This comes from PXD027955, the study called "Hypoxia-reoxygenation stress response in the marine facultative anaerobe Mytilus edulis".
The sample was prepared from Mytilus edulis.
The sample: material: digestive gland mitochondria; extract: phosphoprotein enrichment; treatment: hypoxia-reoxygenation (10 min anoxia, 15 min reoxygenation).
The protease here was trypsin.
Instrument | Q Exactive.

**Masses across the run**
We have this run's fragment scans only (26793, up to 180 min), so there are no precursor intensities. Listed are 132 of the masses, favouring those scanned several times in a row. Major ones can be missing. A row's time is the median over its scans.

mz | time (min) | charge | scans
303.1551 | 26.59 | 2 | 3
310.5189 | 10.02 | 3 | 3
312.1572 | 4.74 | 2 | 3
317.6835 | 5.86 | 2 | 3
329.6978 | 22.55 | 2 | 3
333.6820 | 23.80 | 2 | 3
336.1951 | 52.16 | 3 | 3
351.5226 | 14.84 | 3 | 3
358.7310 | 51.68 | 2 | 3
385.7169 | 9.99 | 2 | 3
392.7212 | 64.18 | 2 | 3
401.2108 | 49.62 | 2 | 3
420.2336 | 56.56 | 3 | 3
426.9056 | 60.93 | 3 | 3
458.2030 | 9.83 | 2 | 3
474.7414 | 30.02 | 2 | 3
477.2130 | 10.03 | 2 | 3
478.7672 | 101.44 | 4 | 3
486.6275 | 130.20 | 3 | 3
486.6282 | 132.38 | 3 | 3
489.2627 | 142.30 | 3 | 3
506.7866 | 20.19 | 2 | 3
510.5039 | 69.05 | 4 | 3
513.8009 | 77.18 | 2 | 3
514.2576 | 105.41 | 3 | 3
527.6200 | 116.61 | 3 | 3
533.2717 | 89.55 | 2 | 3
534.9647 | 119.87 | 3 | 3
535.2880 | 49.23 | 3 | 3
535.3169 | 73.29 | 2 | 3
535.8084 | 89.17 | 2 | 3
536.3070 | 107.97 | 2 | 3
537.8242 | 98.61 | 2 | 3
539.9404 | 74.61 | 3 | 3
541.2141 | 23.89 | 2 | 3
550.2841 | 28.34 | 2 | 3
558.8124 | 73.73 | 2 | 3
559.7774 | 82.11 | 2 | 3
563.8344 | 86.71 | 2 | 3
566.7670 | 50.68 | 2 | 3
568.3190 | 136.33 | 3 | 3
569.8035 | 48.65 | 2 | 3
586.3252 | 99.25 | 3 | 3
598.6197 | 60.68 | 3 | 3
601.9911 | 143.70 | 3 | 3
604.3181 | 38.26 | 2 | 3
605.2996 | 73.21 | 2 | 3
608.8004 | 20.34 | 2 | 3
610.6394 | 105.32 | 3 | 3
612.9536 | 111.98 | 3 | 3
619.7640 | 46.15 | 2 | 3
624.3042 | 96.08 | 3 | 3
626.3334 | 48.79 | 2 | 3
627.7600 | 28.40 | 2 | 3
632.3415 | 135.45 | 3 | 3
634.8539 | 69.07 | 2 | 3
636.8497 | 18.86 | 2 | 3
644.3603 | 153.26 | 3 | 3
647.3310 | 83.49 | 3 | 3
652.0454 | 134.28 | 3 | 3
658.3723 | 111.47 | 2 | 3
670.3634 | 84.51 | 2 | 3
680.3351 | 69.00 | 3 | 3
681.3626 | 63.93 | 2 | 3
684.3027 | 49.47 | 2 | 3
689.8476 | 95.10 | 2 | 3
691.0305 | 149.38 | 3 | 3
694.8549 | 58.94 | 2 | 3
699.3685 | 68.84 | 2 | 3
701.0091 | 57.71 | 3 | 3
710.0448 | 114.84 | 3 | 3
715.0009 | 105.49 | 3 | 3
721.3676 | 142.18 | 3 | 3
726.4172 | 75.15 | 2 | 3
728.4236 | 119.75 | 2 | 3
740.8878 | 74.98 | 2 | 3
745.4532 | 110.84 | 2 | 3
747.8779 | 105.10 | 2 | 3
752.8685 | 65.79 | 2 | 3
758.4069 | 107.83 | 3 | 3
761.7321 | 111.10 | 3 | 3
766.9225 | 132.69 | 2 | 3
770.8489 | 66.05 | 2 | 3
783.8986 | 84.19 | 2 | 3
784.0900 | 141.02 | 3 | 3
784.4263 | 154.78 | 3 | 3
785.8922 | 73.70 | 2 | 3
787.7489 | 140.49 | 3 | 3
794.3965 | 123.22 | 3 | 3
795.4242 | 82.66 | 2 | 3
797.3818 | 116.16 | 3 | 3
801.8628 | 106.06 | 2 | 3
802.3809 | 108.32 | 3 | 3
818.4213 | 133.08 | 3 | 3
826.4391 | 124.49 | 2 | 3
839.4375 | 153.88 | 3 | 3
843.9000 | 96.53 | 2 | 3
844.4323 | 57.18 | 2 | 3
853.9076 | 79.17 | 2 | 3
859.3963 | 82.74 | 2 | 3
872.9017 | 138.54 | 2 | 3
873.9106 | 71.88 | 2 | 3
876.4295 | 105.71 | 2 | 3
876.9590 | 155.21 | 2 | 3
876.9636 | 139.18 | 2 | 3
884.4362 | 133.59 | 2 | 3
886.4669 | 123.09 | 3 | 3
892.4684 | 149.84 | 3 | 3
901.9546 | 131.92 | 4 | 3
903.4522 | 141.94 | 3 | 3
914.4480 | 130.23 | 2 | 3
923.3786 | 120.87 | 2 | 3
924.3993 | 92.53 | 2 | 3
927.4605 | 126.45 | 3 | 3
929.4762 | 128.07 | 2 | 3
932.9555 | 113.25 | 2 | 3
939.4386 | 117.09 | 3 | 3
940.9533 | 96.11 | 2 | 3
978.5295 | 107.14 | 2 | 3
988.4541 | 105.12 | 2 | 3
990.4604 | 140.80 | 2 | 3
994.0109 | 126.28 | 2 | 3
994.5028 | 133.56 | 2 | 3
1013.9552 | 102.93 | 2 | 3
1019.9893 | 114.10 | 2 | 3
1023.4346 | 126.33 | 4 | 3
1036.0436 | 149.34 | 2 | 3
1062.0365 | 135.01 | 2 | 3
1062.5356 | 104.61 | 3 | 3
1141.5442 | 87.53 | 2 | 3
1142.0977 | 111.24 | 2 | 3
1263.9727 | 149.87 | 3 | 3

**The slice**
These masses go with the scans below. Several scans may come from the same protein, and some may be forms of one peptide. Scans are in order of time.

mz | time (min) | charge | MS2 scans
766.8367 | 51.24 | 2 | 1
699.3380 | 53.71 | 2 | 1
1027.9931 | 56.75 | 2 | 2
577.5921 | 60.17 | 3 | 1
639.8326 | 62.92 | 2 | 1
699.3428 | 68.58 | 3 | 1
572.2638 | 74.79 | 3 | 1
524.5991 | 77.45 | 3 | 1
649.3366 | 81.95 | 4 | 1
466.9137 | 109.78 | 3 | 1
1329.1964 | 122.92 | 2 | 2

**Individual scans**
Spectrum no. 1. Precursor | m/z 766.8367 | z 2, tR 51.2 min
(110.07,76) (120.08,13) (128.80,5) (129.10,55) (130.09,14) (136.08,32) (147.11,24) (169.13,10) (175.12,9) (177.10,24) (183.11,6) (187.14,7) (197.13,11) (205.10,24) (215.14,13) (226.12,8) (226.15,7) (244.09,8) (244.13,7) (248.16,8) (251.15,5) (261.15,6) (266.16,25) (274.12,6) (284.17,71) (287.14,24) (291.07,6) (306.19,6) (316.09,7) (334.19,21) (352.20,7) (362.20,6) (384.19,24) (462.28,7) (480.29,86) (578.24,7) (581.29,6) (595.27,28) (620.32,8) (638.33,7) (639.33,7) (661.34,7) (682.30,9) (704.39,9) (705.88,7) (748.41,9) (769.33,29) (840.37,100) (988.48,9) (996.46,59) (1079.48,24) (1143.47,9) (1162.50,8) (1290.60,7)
Peaks accounted for:
m/z 175.12: y1
m/z 595.27: y4
m/z 682.30: y5
m/z 769.33: y6
m/z 840.37: y7
m/z 996.46: y9
m/z 205.10: b2
m/z 578.24: y4-NH3
m/z 1079.48: y10-CH4SO
m/z 177.10: a2
m/z 120.08: immonium F
m/z 136.08: immonium Y
Best candidate: GFGQM(ox)GVASSPC(cam)YR
Posterior probability: 99%
Alternative assignments: none
Protein: Repressor of yield of DENV protein homolog (MEDL_12062, A0A8S3QQI5)

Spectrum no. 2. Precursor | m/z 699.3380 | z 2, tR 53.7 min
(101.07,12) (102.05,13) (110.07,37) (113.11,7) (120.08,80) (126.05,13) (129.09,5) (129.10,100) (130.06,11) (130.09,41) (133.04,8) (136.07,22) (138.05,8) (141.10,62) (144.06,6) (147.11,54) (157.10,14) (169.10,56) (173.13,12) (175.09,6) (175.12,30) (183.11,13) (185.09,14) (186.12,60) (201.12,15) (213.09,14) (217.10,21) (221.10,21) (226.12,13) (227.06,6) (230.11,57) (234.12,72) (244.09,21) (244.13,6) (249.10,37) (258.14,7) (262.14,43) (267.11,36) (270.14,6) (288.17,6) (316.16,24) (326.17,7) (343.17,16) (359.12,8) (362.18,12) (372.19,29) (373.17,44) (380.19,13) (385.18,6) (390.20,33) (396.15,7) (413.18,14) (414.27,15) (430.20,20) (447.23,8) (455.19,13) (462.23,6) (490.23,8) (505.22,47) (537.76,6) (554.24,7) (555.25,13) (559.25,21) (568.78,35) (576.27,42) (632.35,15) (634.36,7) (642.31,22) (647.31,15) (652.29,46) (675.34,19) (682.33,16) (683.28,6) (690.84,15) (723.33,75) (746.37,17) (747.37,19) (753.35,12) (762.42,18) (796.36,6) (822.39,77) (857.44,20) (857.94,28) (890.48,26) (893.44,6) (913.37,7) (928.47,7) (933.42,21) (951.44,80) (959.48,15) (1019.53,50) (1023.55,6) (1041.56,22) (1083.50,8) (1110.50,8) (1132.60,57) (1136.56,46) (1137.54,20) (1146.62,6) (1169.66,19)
Peaks accounted for:
m/z 147.11: y1
m/z 262.14: y2
m/z 390.20: y3
m/z 505.22: y4
m/z 652.29: y5
m/z 723.33: y6
m/z 822.39: y7
m/z 951.44: y8
m/z 1136.56: y9
m/z 642.31: y10(2+)
m/z 447.23: b3
m/z 576.27: b4
m/z 675.34: b5
m/z 746.37: b6
m/z 893.44: b7
m/z 129.10: y1-H2O
m/z 130.09: y1-NH3
m/z 244.13: y2-H2O
m/z 372.19: y3-H2O
m/z 373.17: y3-NH3
m/z 933.42: y8-H2O
m/z 430.20: b3-NH3
m/z 559.25: b4-NH3
m/z 234.12: a2
m/z 244.09: int DQ
m/z 359.12: int DQD
m/z 462.23: int FK(cam)E
m/z 101.07: immonium Q
m/z 102.05: immonium E
m/z 120.08: immonium F
Best candidate: NFK(cam)EVAFDQDK
Posterior probability: 75%
Alternative assignments: something else (prob. 25%)
Protein: Protein disulfide-isomerase (MEDL_49254, A0A8S3TYR7), if the peptide is right

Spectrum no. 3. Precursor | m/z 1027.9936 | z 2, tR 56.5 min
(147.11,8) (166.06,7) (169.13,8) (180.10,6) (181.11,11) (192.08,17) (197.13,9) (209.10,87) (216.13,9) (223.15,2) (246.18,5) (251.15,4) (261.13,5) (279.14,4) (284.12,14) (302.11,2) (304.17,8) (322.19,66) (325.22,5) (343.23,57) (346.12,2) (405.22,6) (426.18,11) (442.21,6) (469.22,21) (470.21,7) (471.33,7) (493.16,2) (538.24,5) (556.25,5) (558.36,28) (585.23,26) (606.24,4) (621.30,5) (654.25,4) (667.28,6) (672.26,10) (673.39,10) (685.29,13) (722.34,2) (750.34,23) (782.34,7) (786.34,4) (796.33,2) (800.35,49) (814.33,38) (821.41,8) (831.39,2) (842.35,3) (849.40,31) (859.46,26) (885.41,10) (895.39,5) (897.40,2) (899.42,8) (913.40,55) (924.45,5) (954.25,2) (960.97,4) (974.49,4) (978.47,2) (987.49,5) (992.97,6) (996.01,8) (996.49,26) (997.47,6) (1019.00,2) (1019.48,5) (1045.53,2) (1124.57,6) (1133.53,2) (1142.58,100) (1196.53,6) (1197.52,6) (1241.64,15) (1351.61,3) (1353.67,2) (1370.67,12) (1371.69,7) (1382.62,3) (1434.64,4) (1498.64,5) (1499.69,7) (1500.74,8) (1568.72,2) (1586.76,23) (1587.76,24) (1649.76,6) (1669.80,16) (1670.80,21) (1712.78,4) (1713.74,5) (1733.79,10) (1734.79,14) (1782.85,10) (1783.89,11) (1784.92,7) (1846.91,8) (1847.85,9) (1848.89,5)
Peaks accounted for:
m/z 147.11: y1
m/z 246.18: y2
m/z 343.23: y3
m/z 471.33: y4
m/z 558.36: y5
m/z 673.39: y6
m/z 859.46: y7
m/z 974.49: y8
m/z 1045.53: y9
m/z 1142.58: y10
m/z 1241.64: y11
m/z 1370.67: y12
m/z 1586.76: y14
m/z 1733.79: y15
m/z 209.10: b2
m/z 322.19: b3
m/z 469.22: b4
m/z 556.25: b5
m/z 685.29: b6
m/z 814.33: b7
m/z 913.40: b8
m/z 1196.53: b11
m/z 325.22: y3-H2O
m/z 1124.57: y10-H2O
m/z 1353.67: y12-NH3
m/z 1669.80: y15-CH4SO
m/z 304.17: b3-H2O
m/z 405.22: b4-CH4SO
m/z 538.24: b5-H2O
m/z 621.30: b6-CH4SO
m/z 667.28: b6-H2O
m/z 750.34: b7-CH4SO
m/z 796.33: b7-H2O
m/z 849.40: b8-CH4SO
m/z 895.39: b8-H2O
m/z 181.11: a2
m/z 786.34: a7
m/z 885.41: a8
m/z 1019.00: parent-H2O(2+)
m/z 1019.48: parent-NH3(2+)
m/z 169.13: int VP-CO
m/z 197.13: int VP
m/z 216.13: int SK
m/z 223.15: int HL-CO
m/z 251.15: int HL
m/z 261.13: int LM(ox)
m/z 284.12: int PAD
m/z 302.11: int DW
m/z 346.12: int SEE
m/z 493.16: int M(ox)SEE
m/z 585.23: int PADWD
m/z 672.26: int PADWDS
m/z 1587.76: y14 13C
m/z 1670.80: y15-CH4SO 13C
m/z 1734.79: y15 13C
Best candidate: AHLM(ox)SEEVPADWDSKPVK
Posterior probability: 99%
Alternative assignments: none
Protein: Protein disulfide-isomerase (MEDL_49254, A0A8S3TYR7)

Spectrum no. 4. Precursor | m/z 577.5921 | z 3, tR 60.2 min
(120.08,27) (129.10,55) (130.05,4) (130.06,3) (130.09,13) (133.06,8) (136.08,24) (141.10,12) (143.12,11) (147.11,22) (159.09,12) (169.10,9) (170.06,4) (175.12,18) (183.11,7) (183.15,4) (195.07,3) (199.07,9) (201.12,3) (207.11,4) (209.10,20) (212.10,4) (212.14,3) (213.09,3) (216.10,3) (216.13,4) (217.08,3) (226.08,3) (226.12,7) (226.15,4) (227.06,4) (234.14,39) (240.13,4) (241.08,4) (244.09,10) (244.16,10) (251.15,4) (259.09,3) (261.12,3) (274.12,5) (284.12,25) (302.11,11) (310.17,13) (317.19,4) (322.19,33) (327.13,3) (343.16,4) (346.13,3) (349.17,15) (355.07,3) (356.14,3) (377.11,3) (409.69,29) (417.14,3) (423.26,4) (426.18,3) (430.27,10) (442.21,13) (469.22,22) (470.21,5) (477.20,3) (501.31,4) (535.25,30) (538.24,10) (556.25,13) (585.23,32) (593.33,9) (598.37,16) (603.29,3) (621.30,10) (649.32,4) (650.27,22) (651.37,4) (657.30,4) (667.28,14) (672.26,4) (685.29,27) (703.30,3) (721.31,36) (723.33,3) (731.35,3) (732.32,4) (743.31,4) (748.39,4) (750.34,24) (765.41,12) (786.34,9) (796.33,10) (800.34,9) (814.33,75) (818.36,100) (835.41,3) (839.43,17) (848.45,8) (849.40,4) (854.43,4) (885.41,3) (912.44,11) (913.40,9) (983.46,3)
Compared with scan 3, the neutral mass is about 324.22 Da lighter. The peaks in common include that scan's b2, b3, b4, b5, b6, b7, b8 and y1. Shifted by that mass: that scan's y5 to 234.14 (y2 here), y6 to 349.17 (y3 here), y7 to 535.25 (y4 here), y8 to 650.27 (y5 here), y9 to 721.31 (y6 here).
Peaks accounted for:
m/z 147.11: y1
m/z 234.14: y2
m/z 349.17: y3
m/z 535.25: y4
m/z 650.27: y5
m/z 721.31: y6
m/z 818.36: y7
m/z 409.69: y7(2+)
m/z 209.10: b2
m/z 322.19: b3
m/z 469.22: b4
m/z 556.25: b5
m/z 685.29: b6
m/z 814.33: b7
m/z 913.40: b8
m/z 129.10: y1-H2O
m/z 130.09: y1-NH3
m/z 216.13: y2-H2O
m/z 703.30: y6-H2O
m/z 800.34: y7-H2O
m/z 538.24: b5-H2O
m/z 621.30: b6-CH4SO
m/z 667.28: b6-H2O
m/z 750.34: b7-CH4SO
m/z 796.33: b7-H2O
m/z 657.30: a6
m/z 786.34: a7
m/z 885.41: a8
m/z 141.10: int PA-CO
m/z 169.10: int PA
m/z 199.07: int SE-H2O
m/z 217.08: int SE
m/z 241.08: int EE-H2O
m/z 251.15: int HL
m/z 259.09: int EE
m/z 261.12: int LM(ox)
m/z 274.12: int DW-CO
m/z 284.12: int PAD
m/z 302.11: int DW
m/z 346.13: int SEE
m/z 417.14: int DWD
m/z 477.20: int LM(ox)SE
m/z 585.23: int PADWD
m/z 672.26: int PADWDS
m/z 159.09: immonium W
Best candidate: AHLM(ox)SEEVPADWDSK
Posterior probability: 99%
Alternative assignments: none
Protein: Protein disulfide-isomerase (MEDL_49254, A0A8S3TYR7)

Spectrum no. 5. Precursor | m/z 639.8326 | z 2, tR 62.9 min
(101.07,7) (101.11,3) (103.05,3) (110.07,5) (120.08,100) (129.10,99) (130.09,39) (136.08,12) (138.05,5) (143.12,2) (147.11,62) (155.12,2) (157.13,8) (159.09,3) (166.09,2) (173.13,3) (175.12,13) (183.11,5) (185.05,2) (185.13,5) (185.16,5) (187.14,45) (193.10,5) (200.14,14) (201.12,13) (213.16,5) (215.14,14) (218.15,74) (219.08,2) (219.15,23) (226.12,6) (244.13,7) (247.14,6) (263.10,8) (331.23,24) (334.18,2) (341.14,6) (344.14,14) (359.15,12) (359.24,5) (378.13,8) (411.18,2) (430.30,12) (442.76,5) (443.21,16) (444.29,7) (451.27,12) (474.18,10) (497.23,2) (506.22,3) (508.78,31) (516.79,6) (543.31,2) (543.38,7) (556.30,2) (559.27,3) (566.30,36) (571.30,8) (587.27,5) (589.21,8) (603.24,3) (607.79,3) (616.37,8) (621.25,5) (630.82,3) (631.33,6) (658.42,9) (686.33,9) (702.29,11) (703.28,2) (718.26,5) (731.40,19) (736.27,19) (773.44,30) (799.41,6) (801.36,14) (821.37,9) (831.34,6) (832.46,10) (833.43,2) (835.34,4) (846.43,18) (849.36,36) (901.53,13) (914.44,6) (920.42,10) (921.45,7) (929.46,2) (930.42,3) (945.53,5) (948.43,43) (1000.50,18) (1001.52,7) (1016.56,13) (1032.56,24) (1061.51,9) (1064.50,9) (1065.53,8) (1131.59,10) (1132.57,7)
Peaks accounted for:
m/z 147.11: y1
m/z 218.15: y2
m/z 331.23: y3
m/z 430.30: y4
m/z 543.38: y5
m/z 658.42: y6
m/z 773.44: y7
m/z 901.53: y8
m/z 451.27: y8(2+)
m/z 1016.56: y9
m/z 508.78: y9(2+)
m/z 1131.59: y10
m/z 566.30: y10(2+)
m/z 263.10: b2
m/z 378.13: b3
m/z 506.22: b4
m/z 621.25: b5
m/z 736.27: b6
m/z 849.36: b7
m/z 948.43: b8
m/z 1061.51: b9
m/z 129.10: y1-H2O
m/z 130.09: y1-NH3
m/z 200.14: y2-H2O
m/z 201.12: y2-NH3
m/z 442.76: y8-NH3(2+)
m/z 603.24: b5-H2O
m/z 718.26: b6-H2O
m/z 930.42: b8-H2O
m/z 821.37: a7
m/z 630.82: parent-H2O(2+)
m/z 157.13: int IA-CO
m/z 185.13: int IA
m/z 185.16: int IV-CO
m/z 213.16: int IV
m/z 244.13: int DK
m/z 344.14: int DDI
m/z 359.15: int N(deam)DK
m/z 443.21: int DDIV
m/z 474.18: int N(deam)DKD
m/z 101.11: immonium K
m/z 120.08: immonium F
Best candidate: FN(deam)DKDDIVIAK
Posterior probability: 99%
Alternative assignments: none
Protein: Protein disulfide-isomerase (MEDL_49254, A0A8S3TYR7)

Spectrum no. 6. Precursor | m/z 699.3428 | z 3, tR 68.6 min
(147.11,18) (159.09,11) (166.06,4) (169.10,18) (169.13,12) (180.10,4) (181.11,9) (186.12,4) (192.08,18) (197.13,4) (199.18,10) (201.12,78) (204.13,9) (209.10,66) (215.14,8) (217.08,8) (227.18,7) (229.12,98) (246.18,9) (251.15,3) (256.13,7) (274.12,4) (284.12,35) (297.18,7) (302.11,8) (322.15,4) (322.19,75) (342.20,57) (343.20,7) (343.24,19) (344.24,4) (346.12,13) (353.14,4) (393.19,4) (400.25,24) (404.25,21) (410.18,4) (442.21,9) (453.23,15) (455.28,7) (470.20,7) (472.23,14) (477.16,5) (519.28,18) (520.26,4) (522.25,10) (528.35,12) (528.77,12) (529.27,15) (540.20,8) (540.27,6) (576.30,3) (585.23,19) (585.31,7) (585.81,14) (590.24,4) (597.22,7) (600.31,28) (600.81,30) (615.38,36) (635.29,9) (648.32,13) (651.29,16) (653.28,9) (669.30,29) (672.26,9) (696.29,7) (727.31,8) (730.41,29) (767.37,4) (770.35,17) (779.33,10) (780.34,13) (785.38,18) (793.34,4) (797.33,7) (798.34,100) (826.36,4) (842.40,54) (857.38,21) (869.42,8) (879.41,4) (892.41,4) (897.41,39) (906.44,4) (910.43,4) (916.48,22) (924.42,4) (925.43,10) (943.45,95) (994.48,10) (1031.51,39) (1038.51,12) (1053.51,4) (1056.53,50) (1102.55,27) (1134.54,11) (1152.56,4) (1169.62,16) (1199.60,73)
Relative to scan 3, the neutral mass is about 41.03 Da heavier. The peaks in common include that scan's b2, b3, y1 and y2.
Peaks accounted for:
m/z 147.11: y1
m/z 246.18: y2
m/z 528.35: y4
m/z 615.38: y5
m/z 730.41: y6
m/z 916.48: y7
m/z 1031.51: y8
m/z 1102.55: y9
m/z 1199.60: y10
m/z 600.31: y10(2+)
m/z 209.10: b2
m/z 322.19: b3
m/z 453.23: b4
m/z 669.30: b6
m/z 798.34: b7
m/z 897.41: b8
m/z 522.25: b5-H2O
m/z 651.29: b6-H2O
m/z 780.34: b7-H2O
m/z 181.11: a2
m/z 770.35: a7
m/z 869.42: a8
m/z 284.12: int PAD
m/z 346.12: int SEE
m/z 470.20: int PADW
m/z 585.23: int PADWD
m/z 672.26: int PADWDS
m/z 159.09: immonium W
m/z 600.81: y10(2+) 13C
Best candidate: AHLMSEEVPADWDSK(cam)PVK
Posterior probability: 55%
Alternative assignments: AHLMSEEVPADWDSKPVK(cam) (prob. 15%); something else (prob. 30%)
These differ only in where the modification sits.
Protein: Protein disulfide-isomerase (MEDL_49254, A0A8S3TYR7), if the peptide is right

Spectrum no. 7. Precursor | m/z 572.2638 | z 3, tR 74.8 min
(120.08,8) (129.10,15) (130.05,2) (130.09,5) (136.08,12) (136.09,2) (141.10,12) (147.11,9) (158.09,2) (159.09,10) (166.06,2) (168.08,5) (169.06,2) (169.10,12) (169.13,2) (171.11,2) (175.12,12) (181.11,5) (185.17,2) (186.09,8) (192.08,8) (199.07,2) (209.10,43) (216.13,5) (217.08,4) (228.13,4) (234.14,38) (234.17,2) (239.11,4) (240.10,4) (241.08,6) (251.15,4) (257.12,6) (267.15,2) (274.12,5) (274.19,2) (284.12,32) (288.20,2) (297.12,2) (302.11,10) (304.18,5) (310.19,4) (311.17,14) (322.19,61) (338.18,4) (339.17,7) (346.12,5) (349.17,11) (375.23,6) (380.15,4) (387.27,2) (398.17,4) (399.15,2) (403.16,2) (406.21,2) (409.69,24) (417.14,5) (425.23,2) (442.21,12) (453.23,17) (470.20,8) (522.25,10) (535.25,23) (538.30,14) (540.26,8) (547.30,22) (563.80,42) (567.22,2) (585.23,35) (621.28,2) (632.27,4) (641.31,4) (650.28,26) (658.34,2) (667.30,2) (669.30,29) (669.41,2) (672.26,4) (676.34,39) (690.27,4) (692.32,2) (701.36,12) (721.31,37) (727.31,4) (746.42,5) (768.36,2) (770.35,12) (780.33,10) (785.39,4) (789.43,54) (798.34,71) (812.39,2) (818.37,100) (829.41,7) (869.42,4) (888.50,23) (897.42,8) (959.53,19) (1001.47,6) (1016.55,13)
Against scan 4, the neutral mass is about 15.98 Da lighter. The peaks in common include that scan's y1, y2, y3, y4, y5, y6, y7 and y7(2+). Moved by the same mass: scan 4's b4 to 453.23, b5 to 540.26, b6 to 669.30, b7 to 798.34, b8 to 897.42.
Peaks accounted for:
m/z 147.11: y1
m/z 234.14: y2
m/z 349.17: y3
m/z 535.25: y4
m/z 650.28: y5
m/z 721.31: y6
m/z 818.37: y7
m/z 409.69: y7(2+)
m/z 209.10: b2
m/z 322.19: b3
m/z 453.23: b4
m/z 540.26: b5
m/z 669.30: b6
m/z 798.34: b7
m/z 897.42: b8
m/z 129.10: y1-H2O
m/z 130.09: y1-NH3
m/z 216.13: y2-H2O
m/z 632.27: y5-H2O
m/z 304.18: b3-H2O
m/z 522.25: b5-H2O
m/z 780.33: b7-H2O
m/z 181.11: a2
m/z 425.23: a4
m/z 641.31: a6
m/z 770.35: a7
m/z 869.42: a8
m/z 141.10: int PA-CO
m/z 169.10: int PA
m/z 199.07: int SE-H2O
m/z 217.08: int SE
m/z 251.15: int HL
m/z 274.12: int DW-CO
m/z 284.12: int PAD
m/z 302.11: int DW
m/z 346.12: int SEE
m/z 417.14: int DWD
m/z 470.20: int PADW
m/z 585.23: int PADWD
m/z 672.26: int PADWDS
m/z 159.09: immonium W
Best candidate: AHLMSEEVPADWDSK
Posterior probability: 99%
Alternative assignments: none
Protein: Protein disulfide-isomerase (MEDL_49254, A0A8S3TYR7)

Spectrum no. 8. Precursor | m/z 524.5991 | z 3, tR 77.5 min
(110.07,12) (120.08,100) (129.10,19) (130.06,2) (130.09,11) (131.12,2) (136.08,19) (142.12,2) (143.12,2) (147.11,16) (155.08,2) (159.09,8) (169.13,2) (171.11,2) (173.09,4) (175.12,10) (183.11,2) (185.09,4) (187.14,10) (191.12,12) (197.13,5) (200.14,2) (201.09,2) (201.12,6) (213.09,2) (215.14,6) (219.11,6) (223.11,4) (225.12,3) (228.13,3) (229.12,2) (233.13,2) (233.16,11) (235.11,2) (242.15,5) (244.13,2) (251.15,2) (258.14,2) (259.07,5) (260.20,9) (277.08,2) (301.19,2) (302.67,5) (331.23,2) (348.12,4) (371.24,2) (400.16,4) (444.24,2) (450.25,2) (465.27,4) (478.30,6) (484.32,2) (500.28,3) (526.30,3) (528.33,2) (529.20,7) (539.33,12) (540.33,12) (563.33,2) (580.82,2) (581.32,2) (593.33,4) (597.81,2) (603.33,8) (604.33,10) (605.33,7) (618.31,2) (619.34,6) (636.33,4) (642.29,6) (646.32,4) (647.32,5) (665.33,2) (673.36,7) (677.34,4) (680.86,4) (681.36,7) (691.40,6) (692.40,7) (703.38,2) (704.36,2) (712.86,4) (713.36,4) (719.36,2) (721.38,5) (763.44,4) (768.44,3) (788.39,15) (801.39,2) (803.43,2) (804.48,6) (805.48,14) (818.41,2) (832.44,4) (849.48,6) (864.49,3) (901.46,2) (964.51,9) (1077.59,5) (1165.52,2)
Peaks accounted for:
m/z 147.11: y1
m/z 260.20: y2
m/z 331.23: y3
m/z 478.30: y4
m/z 593.33: y5
m/z 721.38: y6
m/z 849.48: y7
m/z 964.51: y8
m/z 1077.59: y9
m/z 677.34: y11(2+)
m/z 712.86: y12(2+)
m/z 219.11: b2
m/z 129.10: y1-H2O
m/z 130.09: y1-NH3
m/z 703.38: y6-H2O
m/z 704.36: y6-NH3
m/z 832.44: y7-NH3
m/z 680.86: y12-CH4SO(2+)
m/z 191.12: a2
m/z 348.12: int AEM(ox)
m/z 120.08: immonium F
m/z 713.36: y12(2+) 13C
Best candidate: FAEM(ox)IDKQDFALK
Posterior probability: 99%
Alternative assignments: none
Protein: ARMC4 (MEDL_50782, A0A8S3U380)

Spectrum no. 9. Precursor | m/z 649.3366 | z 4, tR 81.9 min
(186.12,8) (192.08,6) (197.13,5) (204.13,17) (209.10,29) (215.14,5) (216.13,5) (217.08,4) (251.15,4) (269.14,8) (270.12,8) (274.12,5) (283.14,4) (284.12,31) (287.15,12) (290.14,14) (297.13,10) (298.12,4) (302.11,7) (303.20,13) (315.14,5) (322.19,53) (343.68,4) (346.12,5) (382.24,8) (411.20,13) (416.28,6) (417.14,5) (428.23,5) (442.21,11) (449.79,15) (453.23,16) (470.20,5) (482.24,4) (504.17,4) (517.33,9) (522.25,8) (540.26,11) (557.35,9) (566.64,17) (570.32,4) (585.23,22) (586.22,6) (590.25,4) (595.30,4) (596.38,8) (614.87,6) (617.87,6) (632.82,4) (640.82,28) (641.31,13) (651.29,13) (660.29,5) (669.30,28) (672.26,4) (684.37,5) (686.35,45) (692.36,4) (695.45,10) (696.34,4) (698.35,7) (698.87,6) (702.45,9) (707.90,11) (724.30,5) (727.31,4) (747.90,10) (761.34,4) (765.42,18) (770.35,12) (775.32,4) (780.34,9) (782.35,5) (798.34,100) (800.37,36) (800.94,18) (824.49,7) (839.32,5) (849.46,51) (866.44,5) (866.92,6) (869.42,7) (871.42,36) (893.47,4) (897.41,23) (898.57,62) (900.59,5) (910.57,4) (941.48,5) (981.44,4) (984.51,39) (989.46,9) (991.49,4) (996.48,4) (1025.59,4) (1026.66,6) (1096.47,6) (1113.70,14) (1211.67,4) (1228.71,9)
Against scan 7, this peptide measures about 879.55 Da heavier. Recurring here: that scan's b2, b3, b4, b5, b6, b7 and b8. Moved by the same mass, divided by the ion's charge: that scan's y1 to 1026.66 (y9 here), y2 to 1113.70 (y10 here), y3 to 1228.71 (y11 here), y7(2+) to 849.46 (y15(2+) here).
Peaks accounted for:
m/z 204.13: y2
m/z 303.20: y3
m/z 416.28: y4
m/z 517.33: y5
m/z 702.45: y6
m/z 898.57: y8
m/z 449.79: y8(2+)
m/z 1026.66: y9
m/z 1113.70: y10
m/z 557.35: y10(2+)
m/z 1228.71: y11
m/z 614.87: y11(2+)
m/z 707.90: y12(2+)
m/z 765.42: y13(2+)
m/z 800.94: y14(2+)
m/z 849.46: y15(2+)
m/z 566.64: y15(3+)
m/z 209.10: b2
m/z 322.19: b3
m/z 453.23: b4
m/z 540.26: b5
m/z 669.30: b6
m/z 798.34: b7
m/z 897.41: b8
m/z 186.12: y2-H2O
m/z 522.25: b5-H2O
m/z 651.29: b6-H2O
m/z 780.34: b7-H2O
m/z 770.35: a7
m/z 869.42: a8
m/z 197.13: int VP
m/z 215.14: int TL
m/z 216.13: int SK
m/z 217.08: int SE
m/z 251.15: int HL
m/z 274.12: int DW-CO
m/z 284.12: int PAD
m/z 302.11: int DW
m/z 346.12: int SEE
m/z 382.24: int PVK(cam)
m/z 417.14: int DWD
m/z 470.20: int PADW
m/z 504.17: int DWDS
m/z 585.23: int PADWD
m/z 596.38: int PVK(cam)TL
m/z 672.26: int PADWDS
m/z 695.45: int PVK(cam)TLV
Best candidate: AHLMSEEVPADWDSKPVK(cam)TLVGK
Posterior probability: 90%
Alternative assignments: none
Protein: Protein disulfide-isomerase (MEDL_49254, A0A8S3TYR7)

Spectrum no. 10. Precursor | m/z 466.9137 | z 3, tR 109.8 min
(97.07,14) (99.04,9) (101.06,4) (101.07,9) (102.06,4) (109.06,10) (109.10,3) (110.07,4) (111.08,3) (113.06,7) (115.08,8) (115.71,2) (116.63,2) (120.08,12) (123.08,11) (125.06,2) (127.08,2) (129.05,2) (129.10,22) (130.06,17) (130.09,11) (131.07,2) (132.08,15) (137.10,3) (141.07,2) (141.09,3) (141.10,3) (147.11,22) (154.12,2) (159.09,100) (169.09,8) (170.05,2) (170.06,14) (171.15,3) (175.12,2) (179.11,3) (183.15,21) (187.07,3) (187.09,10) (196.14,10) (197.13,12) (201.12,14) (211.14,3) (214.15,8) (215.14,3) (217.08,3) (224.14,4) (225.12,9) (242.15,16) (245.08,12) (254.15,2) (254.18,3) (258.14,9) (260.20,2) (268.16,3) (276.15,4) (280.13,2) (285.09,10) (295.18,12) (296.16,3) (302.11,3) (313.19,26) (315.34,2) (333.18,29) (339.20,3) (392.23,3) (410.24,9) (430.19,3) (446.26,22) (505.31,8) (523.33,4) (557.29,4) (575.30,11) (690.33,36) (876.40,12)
Peaks accounted for:
m/z 147.11: y1
m/z 276.15: y2
m/z 333.18: y3
m/z 446.26: y4
m/z 575.30: y5
m/z 690.33: y6
m/z 876.40: y7
m/z 242.15: b2
m/z 313.19: b3
m/z 410.24: b4
m/z 523.33: b5
m/z 129.10: y1-H2O
m/z 130.09: y1-NH3
m/z 258.14: y2-H2O
m/z 557.29: y5-H2O
m/z 430.19: y7-NH3(2+)
m/z 224.14: b2-H2O
m/z 225.12: b2-NH3
m/z 295.18: b3-H2O
m/z 296.16: b3-NH3
m/z 392.23: b4-H2O
m/z 505.31: b5-H2O
m/z 101.07: a1
m/z 214.15: a2
m/z 183.15: int PI-CO
m/z 187.07: int GE
m/z 211.14: int PI
m/z 217.08: int DE-CO
m/z 245.08: int DE
m/z 302.11: int WD
m/z 102.06: immonium E
m/z 159.09: immonium W
Best candidate: QLAPIWDELGEK
Posterior probability: 99%
Alternative assignments: none
Protein: Protein disulfide-isomerase (MEDL_49254, A0A8S3TYR7)

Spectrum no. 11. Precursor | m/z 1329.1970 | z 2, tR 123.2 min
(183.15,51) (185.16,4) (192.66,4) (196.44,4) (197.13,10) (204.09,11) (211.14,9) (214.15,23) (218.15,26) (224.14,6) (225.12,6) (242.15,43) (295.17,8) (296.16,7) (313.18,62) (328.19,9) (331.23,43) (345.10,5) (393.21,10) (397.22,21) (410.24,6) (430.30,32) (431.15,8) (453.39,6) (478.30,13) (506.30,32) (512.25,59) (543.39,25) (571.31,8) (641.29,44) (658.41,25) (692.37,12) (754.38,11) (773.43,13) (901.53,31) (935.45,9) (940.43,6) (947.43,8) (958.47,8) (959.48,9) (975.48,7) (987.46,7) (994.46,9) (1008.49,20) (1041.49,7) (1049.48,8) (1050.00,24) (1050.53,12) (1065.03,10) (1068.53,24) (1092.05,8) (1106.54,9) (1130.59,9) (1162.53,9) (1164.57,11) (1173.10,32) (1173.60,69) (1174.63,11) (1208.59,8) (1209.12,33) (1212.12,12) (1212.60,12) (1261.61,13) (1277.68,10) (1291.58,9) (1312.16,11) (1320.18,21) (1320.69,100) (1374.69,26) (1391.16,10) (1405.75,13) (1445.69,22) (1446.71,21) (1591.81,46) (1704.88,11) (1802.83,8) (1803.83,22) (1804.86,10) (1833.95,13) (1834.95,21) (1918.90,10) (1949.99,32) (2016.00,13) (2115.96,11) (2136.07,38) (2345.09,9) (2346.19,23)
Compared with scan 10, this peptide measures about 1258.66 Da heavier. The peaks in common include that scan's b2, b3 and b4. Moved by the same mass: scan 10's y1 to 1405.75 (y12 here), y3 to 1591.81 (y14 here), y4 to 1704.88 (y15 here), y5 to 1833.95 (y16 here).
Peaks accounted for:
m/z 218.15: y2
m/z 331.23: y3
m/z 430.30: y4
m/z 543.39: y5
m/z 658.41: y6
m/z 773.43: y7
m/z 901.53: y8
m/z 1130.59: y10
m/z 1277.68: y11
m/z 1405.75: y12
m/z 1591.81: y14
m/z 1704.88: y15
m/z 1833.95: y16
m/z 1173.10: y20(2+)
m/z 242.15: b2
m/z 313.18: b3
m/z 410.24: b4
m/z 1164.57: y20-NH3(2+)
m/z 224.14: b2-H2O
m/z 225.12: b2-NH3
m/z 295.17: b3-H2O
m/z 296.16: b3-NH3
m/z 393.21: b4-NH3
m/z 506.30: b5-NH3
m/z 692.37: b6-NH3
m/z 935.45: b8-H2O
m/z 1106.54: b10-NH3
m/z 1049.48: b18-NH3(2+)
m/z 1212.12: b21-NH3(2+)
m/z 214.15: a2
m/z 1320.18: parent-H2O(2+)
m/z 1320.69: parent-NH3(2+)
m/z 183.15: int PI-CO
m/z 211.14: int PI
m/z 328.19: int DIV
m/z 397.22: int PIW
m/z 431.15: int WDE
m/z 512.25: int PIWD
m/z 641.29: int PIWDE
m/z 754.38: int PIWDEL
m/z 1173.60: y20(2+) 13C
m/z 1834.95: y16 13C
Best candidate: QLAPIWDELGEKFNDKDDIVIAK
Posterior probability: 99%
Alternative assignments: none
Protein: Protein disulfide-isomerase (MEDL_49254, A0A8S3TYR7)

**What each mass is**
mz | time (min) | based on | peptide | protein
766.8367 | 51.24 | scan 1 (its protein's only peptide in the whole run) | GFGQM(ox)GVASSPC(cam)YR | Repressor of yield of DENV protein homolog (A0A8S3QQI5) (rests on one peptide)
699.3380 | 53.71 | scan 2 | NFK(cam)EVAFDQDK (uncertain) | Protein disulfide-isomerase (A0A8S3TYR7), if the peptide is right
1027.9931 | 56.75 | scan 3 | AHLM(ox)SEEVPADWDSKPVK | Protein disulfide-isomerase (A0A8S3TYR7)
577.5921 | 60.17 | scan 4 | AHLM(ox)SEEVPADWDSK | Protein disulfide-isomerase (A0A8S3TYR7)
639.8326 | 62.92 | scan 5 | FN(deam)DKDDIVIAK | Protein disulfide-isomerase (A0A8S3TYR7)
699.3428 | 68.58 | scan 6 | AHLMSEEVPADWDSK(cam)PVK (uncertain) | Protein disulfide-isomerase (A0A8S3TYR7), if the peptide is right
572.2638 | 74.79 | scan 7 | AHLMSEEVPADWDSK | Protein disulfide-isomerase (A0A8S3TYR7)
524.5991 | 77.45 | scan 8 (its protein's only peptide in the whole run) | FAEM(ox)IDKQDFALK | ARMC4 (A0A8S3U380) (rests on one peptide)
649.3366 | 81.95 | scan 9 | AHLMSEEVPADWDSKPVK(cam)TLVGK | Protein disulfide-isomerase (A0A8S3TYR7)
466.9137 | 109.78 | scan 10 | QLAPIWDELGEK | Protein disulfide-isomerase (A0A8S3TYR7)
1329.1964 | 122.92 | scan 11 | QLAPIWDELGEKFNDKDDIVIAK | Protein disulfide-isomerase (A0A8S3TYR7)

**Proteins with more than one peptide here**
- Scans 3, 4, 5, 7, 9, 10 and 11: 6 peptides of Protein disulfide-isomerase (MEDL_49254, A0A8S3TYR7). These scans cover residues 349-371 and 398-420 of its 497 residues. Scans 2 and 6 may belong here too.